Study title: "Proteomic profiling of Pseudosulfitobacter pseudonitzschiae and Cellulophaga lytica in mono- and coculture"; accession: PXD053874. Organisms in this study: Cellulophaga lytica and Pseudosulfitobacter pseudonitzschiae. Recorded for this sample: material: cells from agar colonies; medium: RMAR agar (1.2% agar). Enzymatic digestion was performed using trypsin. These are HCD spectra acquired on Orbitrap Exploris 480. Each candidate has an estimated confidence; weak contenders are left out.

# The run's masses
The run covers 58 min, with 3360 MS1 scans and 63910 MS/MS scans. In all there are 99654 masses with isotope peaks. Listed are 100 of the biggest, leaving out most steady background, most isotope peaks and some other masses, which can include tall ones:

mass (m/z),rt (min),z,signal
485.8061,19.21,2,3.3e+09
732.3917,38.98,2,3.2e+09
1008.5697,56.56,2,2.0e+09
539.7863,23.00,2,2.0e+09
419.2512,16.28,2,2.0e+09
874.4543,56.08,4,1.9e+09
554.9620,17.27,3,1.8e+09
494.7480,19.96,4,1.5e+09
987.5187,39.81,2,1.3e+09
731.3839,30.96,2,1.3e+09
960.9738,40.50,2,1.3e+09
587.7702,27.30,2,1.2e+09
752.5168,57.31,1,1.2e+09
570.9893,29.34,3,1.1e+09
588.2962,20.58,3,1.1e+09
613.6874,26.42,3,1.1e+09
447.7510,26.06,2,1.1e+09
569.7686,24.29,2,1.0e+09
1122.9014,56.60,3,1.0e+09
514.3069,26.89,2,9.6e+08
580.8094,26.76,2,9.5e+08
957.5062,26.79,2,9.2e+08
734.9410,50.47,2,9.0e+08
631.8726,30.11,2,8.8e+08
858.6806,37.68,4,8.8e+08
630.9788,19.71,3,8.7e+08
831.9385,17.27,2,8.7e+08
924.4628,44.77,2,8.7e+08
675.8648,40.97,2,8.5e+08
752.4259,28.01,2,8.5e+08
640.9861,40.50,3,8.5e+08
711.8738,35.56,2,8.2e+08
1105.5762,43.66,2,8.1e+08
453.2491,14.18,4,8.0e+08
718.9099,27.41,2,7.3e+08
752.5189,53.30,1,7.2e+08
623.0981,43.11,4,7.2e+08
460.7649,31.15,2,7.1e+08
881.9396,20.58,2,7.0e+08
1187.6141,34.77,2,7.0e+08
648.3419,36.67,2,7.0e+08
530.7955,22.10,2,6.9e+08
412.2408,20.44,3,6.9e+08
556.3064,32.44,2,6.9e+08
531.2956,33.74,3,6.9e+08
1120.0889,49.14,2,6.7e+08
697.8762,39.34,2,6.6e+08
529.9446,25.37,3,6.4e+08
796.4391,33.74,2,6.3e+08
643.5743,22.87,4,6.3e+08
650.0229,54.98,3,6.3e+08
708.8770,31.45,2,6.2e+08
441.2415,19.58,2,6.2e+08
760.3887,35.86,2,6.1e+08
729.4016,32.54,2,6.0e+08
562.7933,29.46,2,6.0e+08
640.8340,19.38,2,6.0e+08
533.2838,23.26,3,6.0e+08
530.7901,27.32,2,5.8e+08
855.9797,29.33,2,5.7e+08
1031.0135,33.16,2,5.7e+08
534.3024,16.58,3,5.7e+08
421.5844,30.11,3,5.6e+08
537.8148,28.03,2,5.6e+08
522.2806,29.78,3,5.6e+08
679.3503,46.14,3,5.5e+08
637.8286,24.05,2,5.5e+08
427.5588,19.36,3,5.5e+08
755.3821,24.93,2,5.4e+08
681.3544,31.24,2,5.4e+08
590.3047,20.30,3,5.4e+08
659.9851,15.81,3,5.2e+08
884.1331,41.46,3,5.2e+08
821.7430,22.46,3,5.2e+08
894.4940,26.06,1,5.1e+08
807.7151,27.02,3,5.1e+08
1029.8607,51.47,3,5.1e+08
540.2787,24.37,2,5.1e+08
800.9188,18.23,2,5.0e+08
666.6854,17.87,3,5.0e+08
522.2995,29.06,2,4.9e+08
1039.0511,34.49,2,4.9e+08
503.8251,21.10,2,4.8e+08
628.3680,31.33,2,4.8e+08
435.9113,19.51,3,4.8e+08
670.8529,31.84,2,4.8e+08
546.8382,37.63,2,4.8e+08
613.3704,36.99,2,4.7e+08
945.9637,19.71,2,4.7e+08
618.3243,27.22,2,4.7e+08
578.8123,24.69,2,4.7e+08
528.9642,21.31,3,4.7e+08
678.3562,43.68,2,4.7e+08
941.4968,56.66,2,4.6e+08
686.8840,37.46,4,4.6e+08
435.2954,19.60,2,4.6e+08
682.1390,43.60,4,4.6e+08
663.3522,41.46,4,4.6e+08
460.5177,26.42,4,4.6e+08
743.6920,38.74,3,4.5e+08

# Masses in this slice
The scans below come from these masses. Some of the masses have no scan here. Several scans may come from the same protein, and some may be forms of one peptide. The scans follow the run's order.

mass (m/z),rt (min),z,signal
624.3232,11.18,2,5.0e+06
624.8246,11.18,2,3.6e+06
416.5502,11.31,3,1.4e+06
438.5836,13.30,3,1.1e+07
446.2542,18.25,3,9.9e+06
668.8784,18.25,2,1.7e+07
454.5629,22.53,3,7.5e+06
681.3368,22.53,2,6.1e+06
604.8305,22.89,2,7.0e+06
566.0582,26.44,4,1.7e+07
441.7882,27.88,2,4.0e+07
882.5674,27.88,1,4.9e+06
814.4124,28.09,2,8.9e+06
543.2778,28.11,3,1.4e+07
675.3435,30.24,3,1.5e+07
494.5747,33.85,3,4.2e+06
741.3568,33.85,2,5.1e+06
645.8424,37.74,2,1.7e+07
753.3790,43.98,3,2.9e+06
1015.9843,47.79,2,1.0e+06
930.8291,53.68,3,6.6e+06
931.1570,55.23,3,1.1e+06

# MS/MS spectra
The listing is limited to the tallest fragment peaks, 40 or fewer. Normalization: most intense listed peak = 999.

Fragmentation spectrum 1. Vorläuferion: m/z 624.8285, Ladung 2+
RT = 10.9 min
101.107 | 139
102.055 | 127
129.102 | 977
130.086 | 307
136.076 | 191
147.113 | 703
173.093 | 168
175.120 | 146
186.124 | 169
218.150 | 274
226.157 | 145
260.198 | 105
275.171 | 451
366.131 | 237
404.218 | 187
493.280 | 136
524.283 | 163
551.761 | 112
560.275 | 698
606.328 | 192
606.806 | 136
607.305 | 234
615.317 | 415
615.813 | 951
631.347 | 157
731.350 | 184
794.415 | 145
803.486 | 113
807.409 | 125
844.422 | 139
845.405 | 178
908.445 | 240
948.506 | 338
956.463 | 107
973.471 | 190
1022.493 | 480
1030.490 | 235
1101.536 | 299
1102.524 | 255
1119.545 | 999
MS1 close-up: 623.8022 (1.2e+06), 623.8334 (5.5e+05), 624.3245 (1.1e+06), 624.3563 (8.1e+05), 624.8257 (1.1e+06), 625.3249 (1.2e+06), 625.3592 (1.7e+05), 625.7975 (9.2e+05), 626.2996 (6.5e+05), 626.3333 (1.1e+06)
Rank 1: KPNNYNLEGAK picked at isotope +1 99%
Marked peaks: 147.113 [y1 +K]; 218.150 [y2 +A]; 275.171 [y3 +G]; 404.218 [y4 +E]; 631.347 [y6 +NL]; 794.415 [y7 +Y]; 908.445 [y8 +N]; 1022.493 [y9 +N]; 1119.545 [y10 +P]; 560.275 [y10^2]; 226.157 [b2 +KP]; 731.350 [b6]; 844.422 [b7 +L]; 973.471 [b8 +E]; 1030.490 [b9 +G]; 1101.536 [b10 +A]; 129.102 [y1-H2O]; 130.086 [y1-NH3]; 1102.524 [y10-NH3]; 551.761 [y10-NH3^2]; 956.463 [b8-NH3]; 101.107 [a1]; 615.317 [precursor-H2O^2]; 615.813 [precursor-NH3^2]; 102.055 [Imm-E]; 136.076 [Imm-Y]

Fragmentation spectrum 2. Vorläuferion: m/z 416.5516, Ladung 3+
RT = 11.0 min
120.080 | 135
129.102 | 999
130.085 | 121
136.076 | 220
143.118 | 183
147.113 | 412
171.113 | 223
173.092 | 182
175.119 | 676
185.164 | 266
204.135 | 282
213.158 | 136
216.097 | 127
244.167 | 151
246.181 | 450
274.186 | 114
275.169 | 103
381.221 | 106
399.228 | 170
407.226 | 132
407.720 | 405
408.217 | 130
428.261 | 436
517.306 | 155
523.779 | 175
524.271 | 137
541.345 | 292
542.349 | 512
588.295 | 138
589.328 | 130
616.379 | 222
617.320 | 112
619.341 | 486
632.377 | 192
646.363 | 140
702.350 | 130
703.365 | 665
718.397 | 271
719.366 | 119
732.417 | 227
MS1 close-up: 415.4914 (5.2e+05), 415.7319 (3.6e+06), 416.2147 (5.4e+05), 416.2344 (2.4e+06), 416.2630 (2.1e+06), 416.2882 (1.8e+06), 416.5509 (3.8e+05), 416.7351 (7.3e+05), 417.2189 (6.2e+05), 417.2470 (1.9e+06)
Rank 1: KPNNYNLEGAK 90%
Marked peaks: 147.113 [y1 +K]; 275.169 [y3 +GA]; 517.306 [y5 +LE]; 129.102 [y1-H2O]; 130.085 [y1-NH3]; 136.076 [Imm-Y]

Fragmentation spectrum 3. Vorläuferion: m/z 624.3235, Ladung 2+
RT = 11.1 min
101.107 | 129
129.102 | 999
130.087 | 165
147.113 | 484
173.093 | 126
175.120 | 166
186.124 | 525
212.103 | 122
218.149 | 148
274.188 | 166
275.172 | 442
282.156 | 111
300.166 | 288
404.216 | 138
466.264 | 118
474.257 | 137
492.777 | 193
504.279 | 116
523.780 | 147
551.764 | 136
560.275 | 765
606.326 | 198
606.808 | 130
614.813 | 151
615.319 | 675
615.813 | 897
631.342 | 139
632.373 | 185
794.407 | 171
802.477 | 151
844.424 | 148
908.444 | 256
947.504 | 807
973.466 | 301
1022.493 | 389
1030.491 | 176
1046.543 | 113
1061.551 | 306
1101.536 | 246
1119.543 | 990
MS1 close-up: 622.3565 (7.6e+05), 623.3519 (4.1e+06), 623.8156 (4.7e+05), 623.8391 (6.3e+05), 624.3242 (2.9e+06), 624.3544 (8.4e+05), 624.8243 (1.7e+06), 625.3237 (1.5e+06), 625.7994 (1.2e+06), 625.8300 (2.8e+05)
Rank 1: KPNNYNLEGAK 99%
Marked peaks: 147.113 [y1 +K]; 218.149 [y2 +A]; 275.172 [y3 +G]; 404.216 [y4 +E]; 631.342 [y6 +NL]; 794.407 [y7 +Y]; 908.444 [y8 +N]; 1022.493 [y9 +N]; 1119.543 [y10 +P]; 560.275 [y10^2]; 844.424 [b7]; 973.466 [b8 +E]; 1030.491 [b9 +G]; 1101.536 [b10 +A]; 129.102 [y1-H2O]; 130.087 [y1-NH3]; 551.764 [y10-NH3^2]; 101.107 [a1]; 615.319 [precursor-H2O^2]; 615.813 [precursor-NH3^2]; 212.103 [internal PN]

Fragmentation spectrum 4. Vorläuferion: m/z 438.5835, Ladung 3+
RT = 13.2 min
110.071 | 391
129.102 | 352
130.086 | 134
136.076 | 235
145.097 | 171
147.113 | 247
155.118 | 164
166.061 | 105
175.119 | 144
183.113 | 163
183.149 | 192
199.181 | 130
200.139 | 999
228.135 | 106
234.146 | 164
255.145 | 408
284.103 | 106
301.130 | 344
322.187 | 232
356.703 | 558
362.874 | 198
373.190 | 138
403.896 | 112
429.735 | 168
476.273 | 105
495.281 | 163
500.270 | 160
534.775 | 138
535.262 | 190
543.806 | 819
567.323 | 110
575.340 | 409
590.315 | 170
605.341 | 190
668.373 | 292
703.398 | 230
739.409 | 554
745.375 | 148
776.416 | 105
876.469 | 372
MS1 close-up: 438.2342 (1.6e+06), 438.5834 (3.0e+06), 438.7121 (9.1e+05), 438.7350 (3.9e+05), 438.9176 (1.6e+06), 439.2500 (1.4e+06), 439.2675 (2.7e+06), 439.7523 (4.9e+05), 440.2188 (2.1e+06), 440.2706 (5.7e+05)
Rank 1: NLPIHATTYKR 99%
Marked peaks: 175.119 [y1 +R]; 567.323 [y4 +TYK]; 668.373 [y5 +T]; 739.409 [y6 +A]; 876.469 [y7 +H]; 495.281 [y8^2 +I]; 543.806 [y9^2 +P]; 362.874 [y9^3]; 228.135 [b2 +NL]; 429.735 [y7-H2O^2]; 200.139 [a2]; 322.187 [internal IHA]; 110.071 [Imm-H]; 136.076 [Imm-Y]

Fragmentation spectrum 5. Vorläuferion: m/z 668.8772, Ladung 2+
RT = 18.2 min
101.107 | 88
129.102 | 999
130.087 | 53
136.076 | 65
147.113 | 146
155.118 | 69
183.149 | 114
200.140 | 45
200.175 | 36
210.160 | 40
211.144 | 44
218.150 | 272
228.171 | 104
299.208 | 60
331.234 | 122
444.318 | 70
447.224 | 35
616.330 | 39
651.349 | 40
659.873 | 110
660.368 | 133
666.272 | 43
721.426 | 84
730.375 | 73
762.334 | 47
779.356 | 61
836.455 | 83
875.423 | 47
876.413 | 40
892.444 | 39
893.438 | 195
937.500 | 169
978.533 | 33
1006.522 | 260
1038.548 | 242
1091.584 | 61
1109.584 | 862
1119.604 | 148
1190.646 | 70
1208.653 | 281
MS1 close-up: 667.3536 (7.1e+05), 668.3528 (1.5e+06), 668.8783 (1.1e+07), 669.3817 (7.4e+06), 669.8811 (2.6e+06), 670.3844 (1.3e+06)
Rank 1: KVATTDNYLIAK 99%
Marked peaks: 147.113 [y1 +K]; 218.150 [y2 +A]; 331.234 [y3 +I]; 444.318 [y4 +L]; 721.426 [y6 +NY]; 836.455 [y7 +D]; 937.500 [y8 +T]; 1038.548 [y9 +T]; 1109.584 [y10 +A]; 1208.653 [y11 +V]; 228.171 [b2 +KV]; 299.208 [b3 +A]; 616.330 [b6 +TTD]; 730.375 [b7 +N]; 893.438 [b8 +Y]; 447.224 [b8^2]; 1006.522 [b9 +L]; 1119.604 [b10 +I]; 1190.646 [b11 +A]; 129.102 [y1-H2O]; 130.087 [y1-NH3]; 200.140 [y2-H2O]; 1091.584 [y10-H2O]; 210.160 [b2-H2O]; 211.144 [b2-NH3]; 875.423 [b8-H2O]; 876.413 [b8-NH3]; 101.107 [a1]; 200.175 [a2]; 978.533 [a9]; 659.873 [precursor-H2O^2]; 660.368 [precursor-NH3^2]; 136.076 [Imm-Y]

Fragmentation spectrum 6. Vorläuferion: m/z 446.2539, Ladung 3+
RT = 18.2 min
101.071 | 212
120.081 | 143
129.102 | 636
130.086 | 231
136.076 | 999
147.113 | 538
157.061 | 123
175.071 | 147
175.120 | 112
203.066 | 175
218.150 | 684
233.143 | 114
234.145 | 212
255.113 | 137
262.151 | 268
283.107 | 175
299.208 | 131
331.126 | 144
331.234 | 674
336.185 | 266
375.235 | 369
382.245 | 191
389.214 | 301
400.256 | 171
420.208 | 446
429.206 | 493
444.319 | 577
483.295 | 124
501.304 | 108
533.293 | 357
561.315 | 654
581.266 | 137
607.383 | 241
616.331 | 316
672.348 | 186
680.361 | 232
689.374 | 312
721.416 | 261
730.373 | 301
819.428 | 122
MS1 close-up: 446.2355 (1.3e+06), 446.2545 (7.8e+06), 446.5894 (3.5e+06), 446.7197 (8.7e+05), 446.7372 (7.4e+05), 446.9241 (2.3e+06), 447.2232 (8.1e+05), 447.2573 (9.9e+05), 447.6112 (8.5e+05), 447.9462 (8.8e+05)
The same neutral mass as scan 5, in a different charge state and at about the same time. Shared peaks include scan 5's b3, b6, b7, y1, y2, y3 and y4.
Rank 1: KVATTDNYLIAK 99%
Marked peaks: 147.113 [y1 +K]; 218.150 [y2 +A]; 331.234 [y3 +I]; 444.319 [y4 +L]; 607.383 [y5 +Y]; 299.208 [b3 +KVA]; 400.256 [b4 +T]; 501.304 [b5 +T]; 616.331 [b6 +D]; 730.373 [b7 +N]; 129.102 [y1-H2O]; 130.086 [y1-NH3]; 819.428 [y7-NH3]; 382.245 [b4-H2O]; 483.295 [b5-H2O]; 136.076 [Imm-Y]
Another precursor seems to contribute: SDQWISR (2+, m/z 446.22): 175.120 [y1]; 203.066 [b2]; 262.151 [y2]; 331.126 [b3]; 375.235 [y3]; 561.315 [y4]; 689.374 [y5]

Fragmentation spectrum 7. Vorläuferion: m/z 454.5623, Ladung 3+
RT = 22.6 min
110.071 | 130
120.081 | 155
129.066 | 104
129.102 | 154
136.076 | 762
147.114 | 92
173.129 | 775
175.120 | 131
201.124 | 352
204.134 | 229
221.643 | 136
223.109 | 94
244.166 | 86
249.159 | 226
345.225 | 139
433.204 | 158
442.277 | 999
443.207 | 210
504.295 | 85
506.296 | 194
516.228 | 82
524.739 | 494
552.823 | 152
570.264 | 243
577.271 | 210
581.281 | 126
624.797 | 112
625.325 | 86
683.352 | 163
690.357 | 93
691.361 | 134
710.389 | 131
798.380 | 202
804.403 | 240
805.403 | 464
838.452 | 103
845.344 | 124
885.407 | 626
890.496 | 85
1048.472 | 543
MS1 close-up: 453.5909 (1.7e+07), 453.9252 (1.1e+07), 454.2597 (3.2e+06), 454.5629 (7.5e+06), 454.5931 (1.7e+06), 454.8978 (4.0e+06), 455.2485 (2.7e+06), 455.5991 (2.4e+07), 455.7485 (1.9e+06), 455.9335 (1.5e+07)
Rank 1: LSIYSDLHNDGK 99%
Marked peaks: 147.114 [y1 +K]; 204.134 [y2 +G]; 433.204 [y4 +ND]; 570.264 [y5 +H]; 683.352 [y6 +L]; 798.380 [y7 +D]; 885.407 [y8 +S]; 443.207 [y8^2]; 1048.472 [y9 +Y]; 524.739 [y9^2]; 581.281 [y10^2 +I]; 624.797 [y11^2 +S]; 201.124 [b2 +LS]; 129.102 [y1-H2O]; 516.228 [y9-NH3^2]; 173.129 [a2]; 110.071 [Imm-H]; 136.076 [Imm-Y]
Another precursor seems to contribute: YREQLNIPVAR (3+, m/z 453.59): 175.120 [y1]; 345.225 [y3]; 442.277 [y4]; 577.271 [b4]; 690.357 [b5]; 804.403 [b6]

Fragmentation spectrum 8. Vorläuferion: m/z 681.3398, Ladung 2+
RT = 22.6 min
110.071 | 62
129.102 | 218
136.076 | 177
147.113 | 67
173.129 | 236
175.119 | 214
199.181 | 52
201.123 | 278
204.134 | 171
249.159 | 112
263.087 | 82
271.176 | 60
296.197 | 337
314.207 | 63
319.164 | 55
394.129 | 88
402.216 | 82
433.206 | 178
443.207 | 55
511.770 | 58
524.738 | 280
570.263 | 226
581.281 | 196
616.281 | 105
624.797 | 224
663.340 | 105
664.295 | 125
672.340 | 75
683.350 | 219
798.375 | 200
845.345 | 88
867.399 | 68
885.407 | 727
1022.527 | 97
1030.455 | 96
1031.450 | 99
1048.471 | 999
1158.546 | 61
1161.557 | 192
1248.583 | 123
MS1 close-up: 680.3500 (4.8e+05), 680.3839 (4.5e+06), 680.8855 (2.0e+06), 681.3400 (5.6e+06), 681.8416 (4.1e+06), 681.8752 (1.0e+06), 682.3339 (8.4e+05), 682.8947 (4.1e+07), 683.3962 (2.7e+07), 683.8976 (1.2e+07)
The same neutral mass as scan 7, in a different charge state and at about the same time. Shared peaks include scan 7's y6, y7, y8, y8^2, y9, y9^2, y10^2 and y11^2.
Rank 1: LSIYSDLHNDGK 99%
Marked peaks: 147.113 [y1 +K]; 204.134 [y2 +G]; 319.164 [y3 +D]; 433.206 [y4 +N]; 570.263 [y5 +H]; 683.350 [y6 +L]; 798.375 [y7 +D]; 885.407 [y8 +S]; 443.207 [y8^2]; 1048.471 [y9 +Y]; 524.738 [y9^2]; 1161.557 [y10 +I]; 581.281 [y10^2]; 1248.583 [y11 +S]; 624.797 [y11^2]; 201.123 [b2 +LS]; 314.207 [b3 +I]; 1158.546 [b10]; 129.102 [y1-H2O]; 867.399 [y8-H2O]; 1030.455 [y9-H2O]; 1031.450 [y9-NH3]; 616.281 [y11-NH3^2]; 296.197 [b3-H2O]; 173.129 [a2]; 672.340 [precursor-H2O^2]; 110.071 [Imm-H]; 136.076 [Imm-Y]

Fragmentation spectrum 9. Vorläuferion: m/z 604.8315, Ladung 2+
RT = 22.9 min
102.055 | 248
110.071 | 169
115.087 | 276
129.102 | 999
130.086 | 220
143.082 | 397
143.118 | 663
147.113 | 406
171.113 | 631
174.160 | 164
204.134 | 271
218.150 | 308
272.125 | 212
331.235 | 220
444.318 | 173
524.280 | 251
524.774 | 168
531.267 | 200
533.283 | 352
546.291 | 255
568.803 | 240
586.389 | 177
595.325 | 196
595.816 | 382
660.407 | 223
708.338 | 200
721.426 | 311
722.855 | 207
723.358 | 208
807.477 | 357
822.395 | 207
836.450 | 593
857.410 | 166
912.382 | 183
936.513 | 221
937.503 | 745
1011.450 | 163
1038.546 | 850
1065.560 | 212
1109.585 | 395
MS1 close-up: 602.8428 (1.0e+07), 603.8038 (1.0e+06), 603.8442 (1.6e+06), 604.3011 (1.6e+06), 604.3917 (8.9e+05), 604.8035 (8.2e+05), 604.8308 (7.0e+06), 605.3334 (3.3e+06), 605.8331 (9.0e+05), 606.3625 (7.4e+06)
Relative to scan 5, the neutral mass is about 128.09 Da lighter. Recurring here: that scan's y2, y3, y4, y6, y7, y8, y9 and y10. Moved by the same mass: that scan's b3 to 171.113 (b2 here).
Rank 1: VATTDNYLIAK 99%
Marked peaks: 147.113 [y1 +K]; 218.150 [y2 +A]; 331.235 [y3 +I]; 444.318 [y4 +L]; 721.426 [y6 +NY]; 836.450 [y7 +D]; 937.503 [y8 +T]; 1038.546 [y9 +T]; 1109.585 [y10 +A]; 171.113 [b2 +VA]; 129.102 [y1-H2O]; 130.086 [y1-NH3]; 546.291 [y10-H2O^2]; 143.118 [a2]

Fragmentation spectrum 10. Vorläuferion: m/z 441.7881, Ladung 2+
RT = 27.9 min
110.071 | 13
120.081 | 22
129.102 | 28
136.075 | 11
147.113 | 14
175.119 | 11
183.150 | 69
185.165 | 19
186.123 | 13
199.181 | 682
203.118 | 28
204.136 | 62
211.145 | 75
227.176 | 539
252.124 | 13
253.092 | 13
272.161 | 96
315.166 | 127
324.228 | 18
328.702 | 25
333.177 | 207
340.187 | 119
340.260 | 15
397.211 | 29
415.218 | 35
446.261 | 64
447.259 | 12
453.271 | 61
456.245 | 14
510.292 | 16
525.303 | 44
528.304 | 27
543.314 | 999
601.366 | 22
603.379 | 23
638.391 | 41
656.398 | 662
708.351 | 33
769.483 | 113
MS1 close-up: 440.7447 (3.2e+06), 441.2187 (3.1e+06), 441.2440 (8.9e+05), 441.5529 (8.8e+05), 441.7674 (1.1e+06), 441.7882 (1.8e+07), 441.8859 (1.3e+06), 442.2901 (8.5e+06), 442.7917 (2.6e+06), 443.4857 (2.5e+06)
Rank 1: IIIPIEGK 99%
Marked peaks: 147.113 [y1 +K]; 204.136 [y2 +G]; 333.177 [y3 +E]; 446.261 [y4 +I]; 543.314 [y5 +P]; 272.161 [y5^2]; 656.398 [y6 +I]; 328.702 [y6^2]; 769.483 [y7 +I]; 227.176 [b2 +II]; 340.260 [b3 +I]; 129.102 [y1-H2O]; 186.123 [y2-H2O]; 315.166 [y3-H2O]; 525.303 [y5-H2O]; 638.391 [y6-H2O]; 199.181 [a2]; 183.150 [internal IP-CO]; 211.145 [internal IP]; 324.228 [internal IIP]; 340.187 [internal PIE]; 397.211 [internal PIEG]; 453.271 [internal IPIE]

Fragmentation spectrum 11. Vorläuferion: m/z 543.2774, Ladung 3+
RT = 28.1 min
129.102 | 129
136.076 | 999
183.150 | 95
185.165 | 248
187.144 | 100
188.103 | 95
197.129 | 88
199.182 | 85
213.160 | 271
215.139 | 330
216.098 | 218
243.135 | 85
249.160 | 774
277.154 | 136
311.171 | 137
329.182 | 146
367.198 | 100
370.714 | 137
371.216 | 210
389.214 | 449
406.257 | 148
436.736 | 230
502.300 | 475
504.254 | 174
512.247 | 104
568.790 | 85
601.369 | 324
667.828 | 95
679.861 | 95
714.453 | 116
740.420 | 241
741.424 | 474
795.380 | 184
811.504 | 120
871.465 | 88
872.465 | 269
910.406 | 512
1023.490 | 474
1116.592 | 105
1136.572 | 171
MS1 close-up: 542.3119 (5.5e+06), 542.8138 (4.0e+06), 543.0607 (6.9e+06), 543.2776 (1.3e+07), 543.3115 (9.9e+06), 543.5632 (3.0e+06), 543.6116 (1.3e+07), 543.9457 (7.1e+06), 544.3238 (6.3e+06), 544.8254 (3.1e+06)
Rank 1: YINTLIDYQHYGK 99%
Marked peaks: 367.198 [y3 +YGK]; 504.254 [y4 +H]; 795.380 [y6 +YQ]; 910.406 [y7 +D]; 1023.490 [y8 +I]; 512.247 [y8^2]; 1136.572 [y9 +L]; 568.790 [y9^2]; 277.154 [b2 +YI]; 129.102 [y1-H2O]; 667.828 [y11-NH3^2]; 249.160 [a2]; 187.144 [internal TL-CO]; 188.103 [internal NT-CO]; 197.129 [internal TL-H2O]; 215.139 [internal TL]; 216.098 [internal NT]; 311.171 [internal INT-H2O]; 329.182 [internal INT]; 136.076 [Imm-Y]
Another precursor seems to contribute: EIDGGKEKISTSLPLVIGGQK (4+, m/z 543.06): 243.135 [b2]; 389.214 [y4]; 502.300 [y5]; 601.369 [y6]; 714.453 [y7]; 811.504 [y8]

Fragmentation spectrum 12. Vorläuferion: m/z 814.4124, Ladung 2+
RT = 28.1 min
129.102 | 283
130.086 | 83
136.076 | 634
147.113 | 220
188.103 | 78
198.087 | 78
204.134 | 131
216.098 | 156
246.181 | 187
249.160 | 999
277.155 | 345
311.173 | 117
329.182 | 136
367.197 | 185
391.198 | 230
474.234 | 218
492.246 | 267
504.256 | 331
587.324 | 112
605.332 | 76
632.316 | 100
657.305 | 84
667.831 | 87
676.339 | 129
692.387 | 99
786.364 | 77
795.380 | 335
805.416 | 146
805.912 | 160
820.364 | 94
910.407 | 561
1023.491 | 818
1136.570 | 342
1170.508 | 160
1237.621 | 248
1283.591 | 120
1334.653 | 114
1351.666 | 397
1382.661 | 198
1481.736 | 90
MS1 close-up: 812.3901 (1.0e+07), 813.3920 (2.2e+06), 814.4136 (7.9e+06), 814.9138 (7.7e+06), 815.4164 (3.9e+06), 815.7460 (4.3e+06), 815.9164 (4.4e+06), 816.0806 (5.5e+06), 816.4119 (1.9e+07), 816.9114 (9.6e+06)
Same neutral mass as scan 11, at another charge and at about the same time. Shared peaks include scan 11's b2, y3, y4, y6, y7, y8 and y9.
Rank 1: YINTLIDYQHYGK 99%
Marked peaks: 147.113 [y1 +K]; 204.134 [y2 +G]; 367.197 [y3 +Y]; 504.256 [y4 +H]; 632.316 [y5 +Q]; 795.380 [y6 +Y]; 910.407 [y7 +D]; 1023.491 [y8 +I]; 1136.570 [y9 +L]; 1237.621 [y10 +T]; 1351.666 [y11 +N]; 676.339 [y11^2]; 277.155 [b2 +YI]; 391.198 [b3 +N]; 492.246 [b4 +T]; 605.332 [b5 +L]; 129.102 [y1-H2O]; 130.086 [y1-NH3]; 474.234 [b4-H2O]; 587.324 [b5-H2O]; 249.160 [a2]; 188.103 [internal NT-CO]; 198.087 [internal NT-H2O]; 216.098 [internal NT]; 311.173 [internal INT-H2O]; 329.182 [internal INT]; 136.076 [Imm-Y]

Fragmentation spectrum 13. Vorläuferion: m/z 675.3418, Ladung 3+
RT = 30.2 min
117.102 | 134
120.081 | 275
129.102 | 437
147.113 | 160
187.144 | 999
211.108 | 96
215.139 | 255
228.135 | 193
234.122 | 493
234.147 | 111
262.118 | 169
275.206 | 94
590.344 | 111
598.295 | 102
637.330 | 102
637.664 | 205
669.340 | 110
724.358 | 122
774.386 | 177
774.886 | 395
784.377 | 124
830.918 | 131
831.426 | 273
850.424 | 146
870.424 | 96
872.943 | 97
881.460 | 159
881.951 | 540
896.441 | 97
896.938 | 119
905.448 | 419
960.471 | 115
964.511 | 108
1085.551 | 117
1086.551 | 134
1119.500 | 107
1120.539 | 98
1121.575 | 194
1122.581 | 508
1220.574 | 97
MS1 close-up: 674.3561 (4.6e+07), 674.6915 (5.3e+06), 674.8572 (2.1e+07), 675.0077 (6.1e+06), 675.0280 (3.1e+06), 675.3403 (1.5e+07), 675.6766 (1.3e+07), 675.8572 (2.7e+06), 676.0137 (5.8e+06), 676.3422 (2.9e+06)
Rank 1: NFTITFDVSKYSDTEKK picked at isotope +1 99%
Marked peaks: 147.113 [y1 +K]; 275.206 [y2 +K]; 870.424 [y7]; 1085.551 [y9 +SK]; 774.386 [y13^2]; 830.918 [y14^2 +I]; 881.460 [y15^2 +T]; 262.118 [b2 +NF]; 724.358 [b6]; 129.102 [y1-H2O]; 872.943 [y15-NH3^2]; 234.122 [a2]; 669.340 [precursor-NH3^3]; 120.081 [Imm-F]; 774.886 [y13^2 iso1]; 831.426 [y14^2 iso1]; 1086.551 [y9 iso1]

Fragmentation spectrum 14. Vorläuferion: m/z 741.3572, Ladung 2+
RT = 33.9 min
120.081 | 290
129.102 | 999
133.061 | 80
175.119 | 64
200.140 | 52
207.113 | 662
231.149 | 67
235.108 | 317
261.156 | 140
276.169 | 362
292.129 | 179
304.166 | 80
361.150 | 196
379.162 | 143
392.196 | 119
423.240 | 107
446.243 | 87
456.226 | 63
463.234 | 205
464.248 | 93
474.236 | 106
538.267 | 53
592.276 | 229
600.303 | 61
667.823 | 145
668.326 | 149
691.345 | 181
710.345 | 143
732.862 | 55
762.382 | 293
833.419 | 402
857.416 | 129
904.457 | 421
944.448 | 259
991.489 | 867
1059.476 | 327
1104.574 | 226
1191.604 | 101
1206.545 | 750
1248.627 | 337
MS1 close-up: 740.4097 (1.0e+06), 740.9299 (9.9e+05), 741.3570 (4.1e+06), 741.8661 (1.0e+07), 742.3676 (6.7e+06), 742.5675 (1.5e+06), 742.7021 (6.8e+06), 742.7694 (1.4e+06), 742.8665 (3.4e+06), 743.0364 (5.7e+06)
Rank 1: FKFDSFSFAETR 99%
Marked peaks: 175.119 [y1 +R]; 710.345 [y6]; 857.416 [y7 +F]; 944.448 [y8 +S]; 1059.476 [y9 +D]; 667.823 [y11^2 +KF]; 276.169 [b2 +FK]; 423.240 [b3 +F]; 538.267 [b4 +D]; 1206.545 [b10]; 120.081 [Imm-F]; 668.326 [y11^2 iso1]

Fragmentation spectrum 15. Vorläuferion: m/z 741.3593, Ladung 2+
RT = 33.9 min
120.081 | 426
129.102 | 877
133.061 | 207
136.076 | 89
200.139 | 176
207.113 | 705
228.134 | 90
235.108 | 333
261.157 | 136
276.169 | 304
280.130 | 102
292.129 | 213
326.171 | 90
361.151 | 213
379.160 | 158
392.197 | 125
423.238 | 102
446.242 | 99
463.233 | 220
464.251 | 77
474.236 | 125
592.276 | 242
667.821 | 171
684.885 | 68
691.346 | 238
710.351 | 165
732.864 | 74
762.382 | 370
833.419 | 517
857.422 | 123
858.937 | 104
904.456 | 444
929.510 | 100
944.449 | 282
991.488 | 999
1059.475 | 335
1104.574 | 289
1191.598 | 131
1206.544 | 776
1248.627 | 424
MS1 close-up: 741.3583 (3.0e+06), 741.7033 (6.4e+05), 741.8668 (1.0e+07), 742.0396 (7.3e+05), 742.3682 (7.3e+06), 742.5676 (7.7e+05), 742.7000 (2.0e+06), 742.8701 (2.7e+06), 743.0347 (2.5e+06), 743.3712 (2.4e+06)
Same precursor as scan 14 and at about the same time. Recurring here: that scan's b2, b3, b10, y6, y7, y8, y9 and y11^2.
Rank 1: FKFDSFSFAETR 99%
Marked peaks: 710.351 [y6]; 857.422 [y7 +F]; 944.449 [y8 +S]; 1059.475 [y9 +D]; 667.821 [y11^2 +KF]; 276.169 [b2 +FK]; 423.238 [b3 +F]; 1206.544 [b10]; 120.081 [Imm-F]

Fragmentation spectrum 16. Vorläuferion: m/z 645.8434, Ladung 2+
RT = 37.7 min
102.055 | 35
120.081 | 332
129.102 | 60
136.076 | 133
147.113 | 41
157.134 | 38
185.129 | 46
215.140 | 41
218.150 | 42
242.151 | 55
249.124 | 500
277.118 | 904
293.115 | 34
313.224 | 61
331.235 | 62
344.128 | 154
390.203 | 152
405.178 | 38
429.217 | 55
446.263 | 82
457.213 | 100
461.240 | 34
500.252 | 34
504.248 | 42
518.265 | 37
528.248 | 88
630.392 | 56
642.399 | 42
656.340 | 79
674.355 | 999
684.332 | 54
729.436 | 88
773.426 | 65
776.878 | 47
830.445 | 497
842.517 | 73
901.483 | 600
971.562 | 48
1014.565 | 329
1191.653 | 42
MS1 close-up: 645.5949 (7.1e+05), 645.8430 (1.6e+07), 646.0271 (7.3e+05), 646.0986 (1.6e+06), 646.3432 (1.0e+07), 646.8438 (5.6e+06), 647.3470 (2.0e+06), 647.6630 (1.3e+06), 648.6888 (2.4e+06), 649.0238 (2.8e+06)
Rank 1: FELAGTPTDIAR 90%
Marked peaks: 773.426 [y7]; 830.445 [y8 +G]; 901.483 [y9 +A]; 1014.565 [y10 +L]; 277.118 [b2 +FE]; 390.203 [b3 +L]; 461.240 [b4 +A]; 518.265 [b5 +G]; 500.252 [b5-H2O]; 249.124 [a2]; 157.134 [internal LA-CO]; 185.129 [internal LA]; 242.151 [internal LAG]; 102.055 [Imm-E]; 120.081 [Imm-F]

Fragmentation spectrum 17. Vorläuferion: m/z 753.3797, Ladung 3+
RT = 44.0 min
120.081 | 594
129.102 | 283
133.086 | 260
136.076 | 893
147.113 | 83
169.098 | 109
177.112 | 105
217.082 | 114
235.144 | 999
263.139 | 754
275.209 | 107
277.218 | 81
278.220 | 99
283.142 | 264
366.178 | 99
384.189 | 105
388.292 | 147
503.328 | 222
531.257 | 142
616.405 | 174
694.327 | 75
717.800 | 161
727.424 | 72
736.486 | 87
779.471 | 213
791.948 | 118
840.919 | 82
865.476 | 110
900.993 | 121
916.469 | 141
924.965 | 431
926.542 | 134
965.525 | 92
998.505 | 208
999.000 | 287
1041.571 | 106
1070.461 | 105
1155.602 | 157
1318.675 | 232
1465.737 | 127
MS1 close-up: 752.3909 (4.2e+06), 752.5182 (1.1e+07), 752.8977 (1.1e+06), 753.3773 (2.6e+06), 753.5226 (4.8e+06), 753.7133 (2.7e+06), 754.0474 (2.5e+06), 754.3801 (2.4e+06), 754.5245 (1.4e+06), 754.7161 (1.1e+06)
Rank 1: VYFPANTFYNDFYIDLKK 99%
Marked peaks: 147.113 [y1 +K]; 275.209 [y2 +K]; 388.292 [y3 +L]; 503.328 [y4 +D]; 616.405 [y5 +I]; 779.471 [y6 +Y]; 926.542 [y7 +F]; 1041.571 [y8 +D]; 1155.602 [y9 +N]; 1318.675 [y10 +Y]; 1465.737 [y11 +F]; 840.919 [y13^2 +NT]; 924.965 [y15^2 +PA]; 998.505 [y16^2 +F]; 263.139 [b2 +VY]; 129.102 [y1-H2O]; 235.144 [a2]; 169.098 [internal PA]; 283.142 [internal PAN]; 384.189 [internal PANT]; 531.257 [internal PANTF]; 694.327 [internal PANTFY]; 120.081 [Imm-F]; 136.076 [Imm-Y]; 999.000 [y16^2 iso1]

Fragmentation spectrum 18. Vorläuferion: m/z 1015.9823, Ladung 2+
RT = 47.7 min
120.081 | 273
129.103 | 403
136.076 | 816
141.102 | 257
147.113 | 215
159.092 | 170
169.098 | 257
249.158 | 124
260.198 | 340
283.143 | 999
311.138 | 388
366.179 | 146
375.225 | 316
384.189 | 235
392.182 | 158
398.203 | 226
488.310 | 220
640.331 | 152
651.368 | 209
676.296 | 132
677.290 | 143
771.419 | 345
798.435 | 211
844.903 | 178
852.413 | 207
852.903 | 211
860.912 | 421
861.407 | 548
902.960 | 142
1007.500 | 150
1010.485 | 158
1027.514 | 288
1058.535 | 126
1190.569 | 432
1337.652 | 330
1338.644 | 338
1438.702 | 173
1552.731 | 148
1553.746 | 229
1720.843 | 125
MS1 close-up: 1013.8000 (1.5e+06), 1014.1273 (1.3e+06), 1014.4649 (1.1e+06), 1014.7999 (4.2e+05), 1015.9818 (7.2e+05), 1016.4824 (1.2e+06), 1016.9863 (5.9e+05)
Rank 1: YFPANTFYNDFYIDLK 99%
Marked peaks: 147.113 [y1 +K]; 260.198 [y2 +L]; 375.225 [y3 +D]; 488.310 [y4 +I]; 651.368 [y5 +Y]; 798.435 [y6 +F]; 1027.514 [y8 +ND]; 1190.569 [y9 +Y]; 1337.652 [y10 +F]; 1438.702 [y11 +T]; 1552.731 [y12 +N]; 1720.843 [y14 +PA]; 860.912 [y14^2]; 311.138 [b2 +YF]; 129.103 [y1-H2O]; 1010.485 [y8-NH3]; 852.413 [y14-NH3^2]; 676.296 [b6-H2O]; 677.290 [b6-NH3]; 283.143 [a2]; 141.102 [internal PA-CO]; 169.098 [internal PA]; 384.189 [internal PANT]; 392.182 [internal YID]; 120.081 [Imm-F]; 136.076 [Imm-Y]; 861.407 [y14^2 iso1]; 1553.746 [y12 iso1]

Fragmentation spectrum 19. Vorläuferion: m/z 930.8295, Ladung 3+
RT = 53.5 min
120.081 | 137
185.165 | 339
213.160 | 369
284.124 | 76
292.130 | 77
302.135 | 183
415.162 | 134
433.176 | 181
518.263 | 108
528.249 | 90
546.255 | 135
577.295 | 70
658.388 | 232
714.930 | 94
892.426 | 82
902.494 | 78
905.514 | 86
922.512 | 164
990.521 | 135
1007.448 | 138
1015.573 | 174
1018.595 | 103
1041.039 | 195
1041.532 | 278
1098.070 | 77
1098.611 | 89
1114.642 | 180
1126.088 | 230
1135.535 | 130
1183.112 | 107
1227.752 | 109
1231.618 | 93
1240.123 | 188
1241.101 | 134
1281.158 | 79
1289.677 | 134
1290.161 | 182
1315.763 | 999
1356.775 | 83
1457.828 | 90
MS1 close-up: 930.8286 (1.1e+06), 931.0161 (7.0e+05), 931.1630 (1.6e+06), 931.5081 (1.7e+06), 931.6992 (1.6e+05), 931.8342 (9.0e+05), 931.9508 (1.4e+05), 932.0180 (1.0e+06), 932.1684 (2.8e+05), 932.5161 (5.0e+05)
Rank 1: IVVNNGLTYNVELLLKDWENNTTK 90%
Marked peaks: 577.295 [y5]; 892.426 [y7 +WE]; 1007.448 [y8 +D]; 1135.535 [y9 +K]; 990.521 [y16^2]; 1041.039 [y17^2 +T]; 1126.088 [y19^2 +GL]; 1183.112 [y20^2 +N]; 1240.123 [y21^2 +N]; 1289.677 [y22^2 +V]; 213.160 [b2 +IV]; 1231.618 [y10-NH3]; 1281.158 [y22-NH3^2]; 1098.611 [b19-H2O^2]; 185.165 [a2]; 1041.532 [y17^2 iso1]

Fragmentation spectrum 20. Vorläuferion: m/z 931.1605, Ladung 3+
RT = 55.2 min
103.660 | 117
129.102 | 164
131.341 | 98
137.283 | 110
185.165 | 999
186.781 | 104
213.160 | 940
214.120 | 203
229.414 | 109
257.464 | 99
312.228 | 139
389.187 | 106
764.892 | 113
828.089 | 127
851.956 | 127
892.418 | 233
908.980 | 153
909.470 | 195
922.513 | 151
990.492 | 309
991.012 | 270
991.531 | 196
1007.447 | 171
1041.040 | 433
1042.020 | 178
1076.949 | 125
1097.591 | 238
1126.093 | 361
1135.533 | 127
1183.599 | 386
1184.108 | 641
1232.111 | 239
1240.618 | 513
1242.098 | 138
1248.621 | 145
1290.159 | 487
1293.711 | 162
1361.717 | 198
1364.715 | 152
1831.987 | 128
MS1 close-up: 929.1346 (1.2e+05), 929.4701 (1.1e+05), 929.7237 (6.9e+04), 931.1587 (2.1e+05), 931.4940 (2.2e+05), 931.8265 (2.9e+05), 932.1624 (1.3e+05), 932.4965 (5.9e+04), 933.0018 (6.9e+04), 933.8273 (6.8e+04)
Relative to scan 19, this peptide measures about 0.99 Da heavier. Recurring here: that scan's b2, y7, y8, y9, y17^2 and y19^2. Moved by the same mass, divided by the ion's charge: scan 19's y20^2 to 1183.599, y21^2 to 1240.618, y22^2 to 1290.159.
Rank 1: IVVNN(deam)GLTYNVELLLKDWENNTTK 98%
Marked peaks: 892.418 [y7]; 1007.447 [y8 +D]; 1135.533 [y9 +K]; 1248.621 [y10 +L]; 1361.717 [y11 +L]; 851.956 [y14^2 +VEL]; 908.980 [y15^2 +N]; 990.492 [y16^2 +Y]; 1041.040 [y17^2 +T]; 1097.591 [y18^2 +L]; 1126.093 [y19^2 +G]; 1183.599 [y20^2 +N(deam)]; 1240.618 [y21^2 +N]; 1290.159 [y22^2 +V]; 213.160 [b2 +IV]; 312.228 [b3 +V]; 129.102 [y1-H2O]; 1232.111 [y21-NH3^2]; 185.165 [a2]; 214.120 [internal VN]; 1184.108 [y20^2 iso1]

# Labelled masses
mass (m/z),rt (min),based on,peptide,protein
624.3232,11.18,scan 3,KPNNYNLEGAK,Peptidase M23 (F0RFB5)
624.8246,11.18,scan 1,KPNNYNLEGAK picked at isotope +1,Peptidase M23 (F0RFB5)
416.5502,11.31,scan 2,KPNNYNLEGAK,Peptidase M23 (F0RFB5)
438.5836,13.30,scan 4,NLPIHATTYKR,Peptidase M23 (F0RFB5)
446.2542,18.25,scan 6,KVATTDNYLIAK,Peptidase M23 (F0RFB5)
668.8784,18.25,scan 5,KVATTDNYLIAK,Peptidase M23 (F0RFB5)
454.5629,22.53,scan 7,LSIYSDLHNDGK,Peptidase M23 (F0RFB5)
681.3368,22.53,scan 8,LSIYSDLHNDGK,Peptidase M23 (F0RFB5)
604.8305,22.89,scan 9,VATTDNYLIAK,Peptidase M23 (F0RFB5)
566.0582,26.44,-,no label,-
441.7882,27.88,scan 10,IIIPIEGK,Peptidase M23 (F0RFB5)
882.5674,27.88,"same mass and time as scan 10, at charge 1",IIIPIEGK,Peptidase M23 (F0RFB5)
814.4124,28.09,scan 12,YINTLIDYQHYGK,Peptidase M23 (F0RFB5)
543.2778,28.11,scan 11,YINTLIDYQHYGK,Peptidase M23 (F0RFB5)
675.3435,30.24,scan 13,NFTITFDVSKYSDTEKK picked at isotope +1,Peptidase M23 (F0RFB5)
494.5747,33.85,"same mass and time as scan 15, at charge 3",FKFDSFSFAETR,Peptidase M23 (F0RFB5)
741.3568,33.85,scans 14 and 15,FKFDSFSFAETR,Peptidase M23 (F0RFB5)
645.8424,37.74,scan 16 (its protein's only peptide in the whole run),FELAGTPTDIAR,nrdI (rests on one peptide)
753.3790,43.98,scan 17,VYFPANTFYNDFYIDLKK,Peptidase M23 (F0RFB5)
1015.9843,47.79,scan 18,YFPANTFYNDFYIDLK,Peptidase M23 (F0RFB5)
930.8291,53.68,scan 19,IVVNNGLTYNVELLLKDWENNTTK,Peptidase M23 (F0RFB5)
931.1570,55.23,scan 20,IVVNN(deam)GLTYNVELLLKDWENNTTK,Peptidase M23 (F0RFB5)

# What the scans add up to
- Scans 1, 2, 3, 4, 5, 6, 7, 8, 9, 10, 11, 12, 13, 14, 15, 17, 18, 19 and 20: 12 peptides of Peptidase M23 (Celly_0022, F0RFB5). These scans cover residues 264-288, 304-347, 356-396, 413-429 and 440-450 of its 563 residues.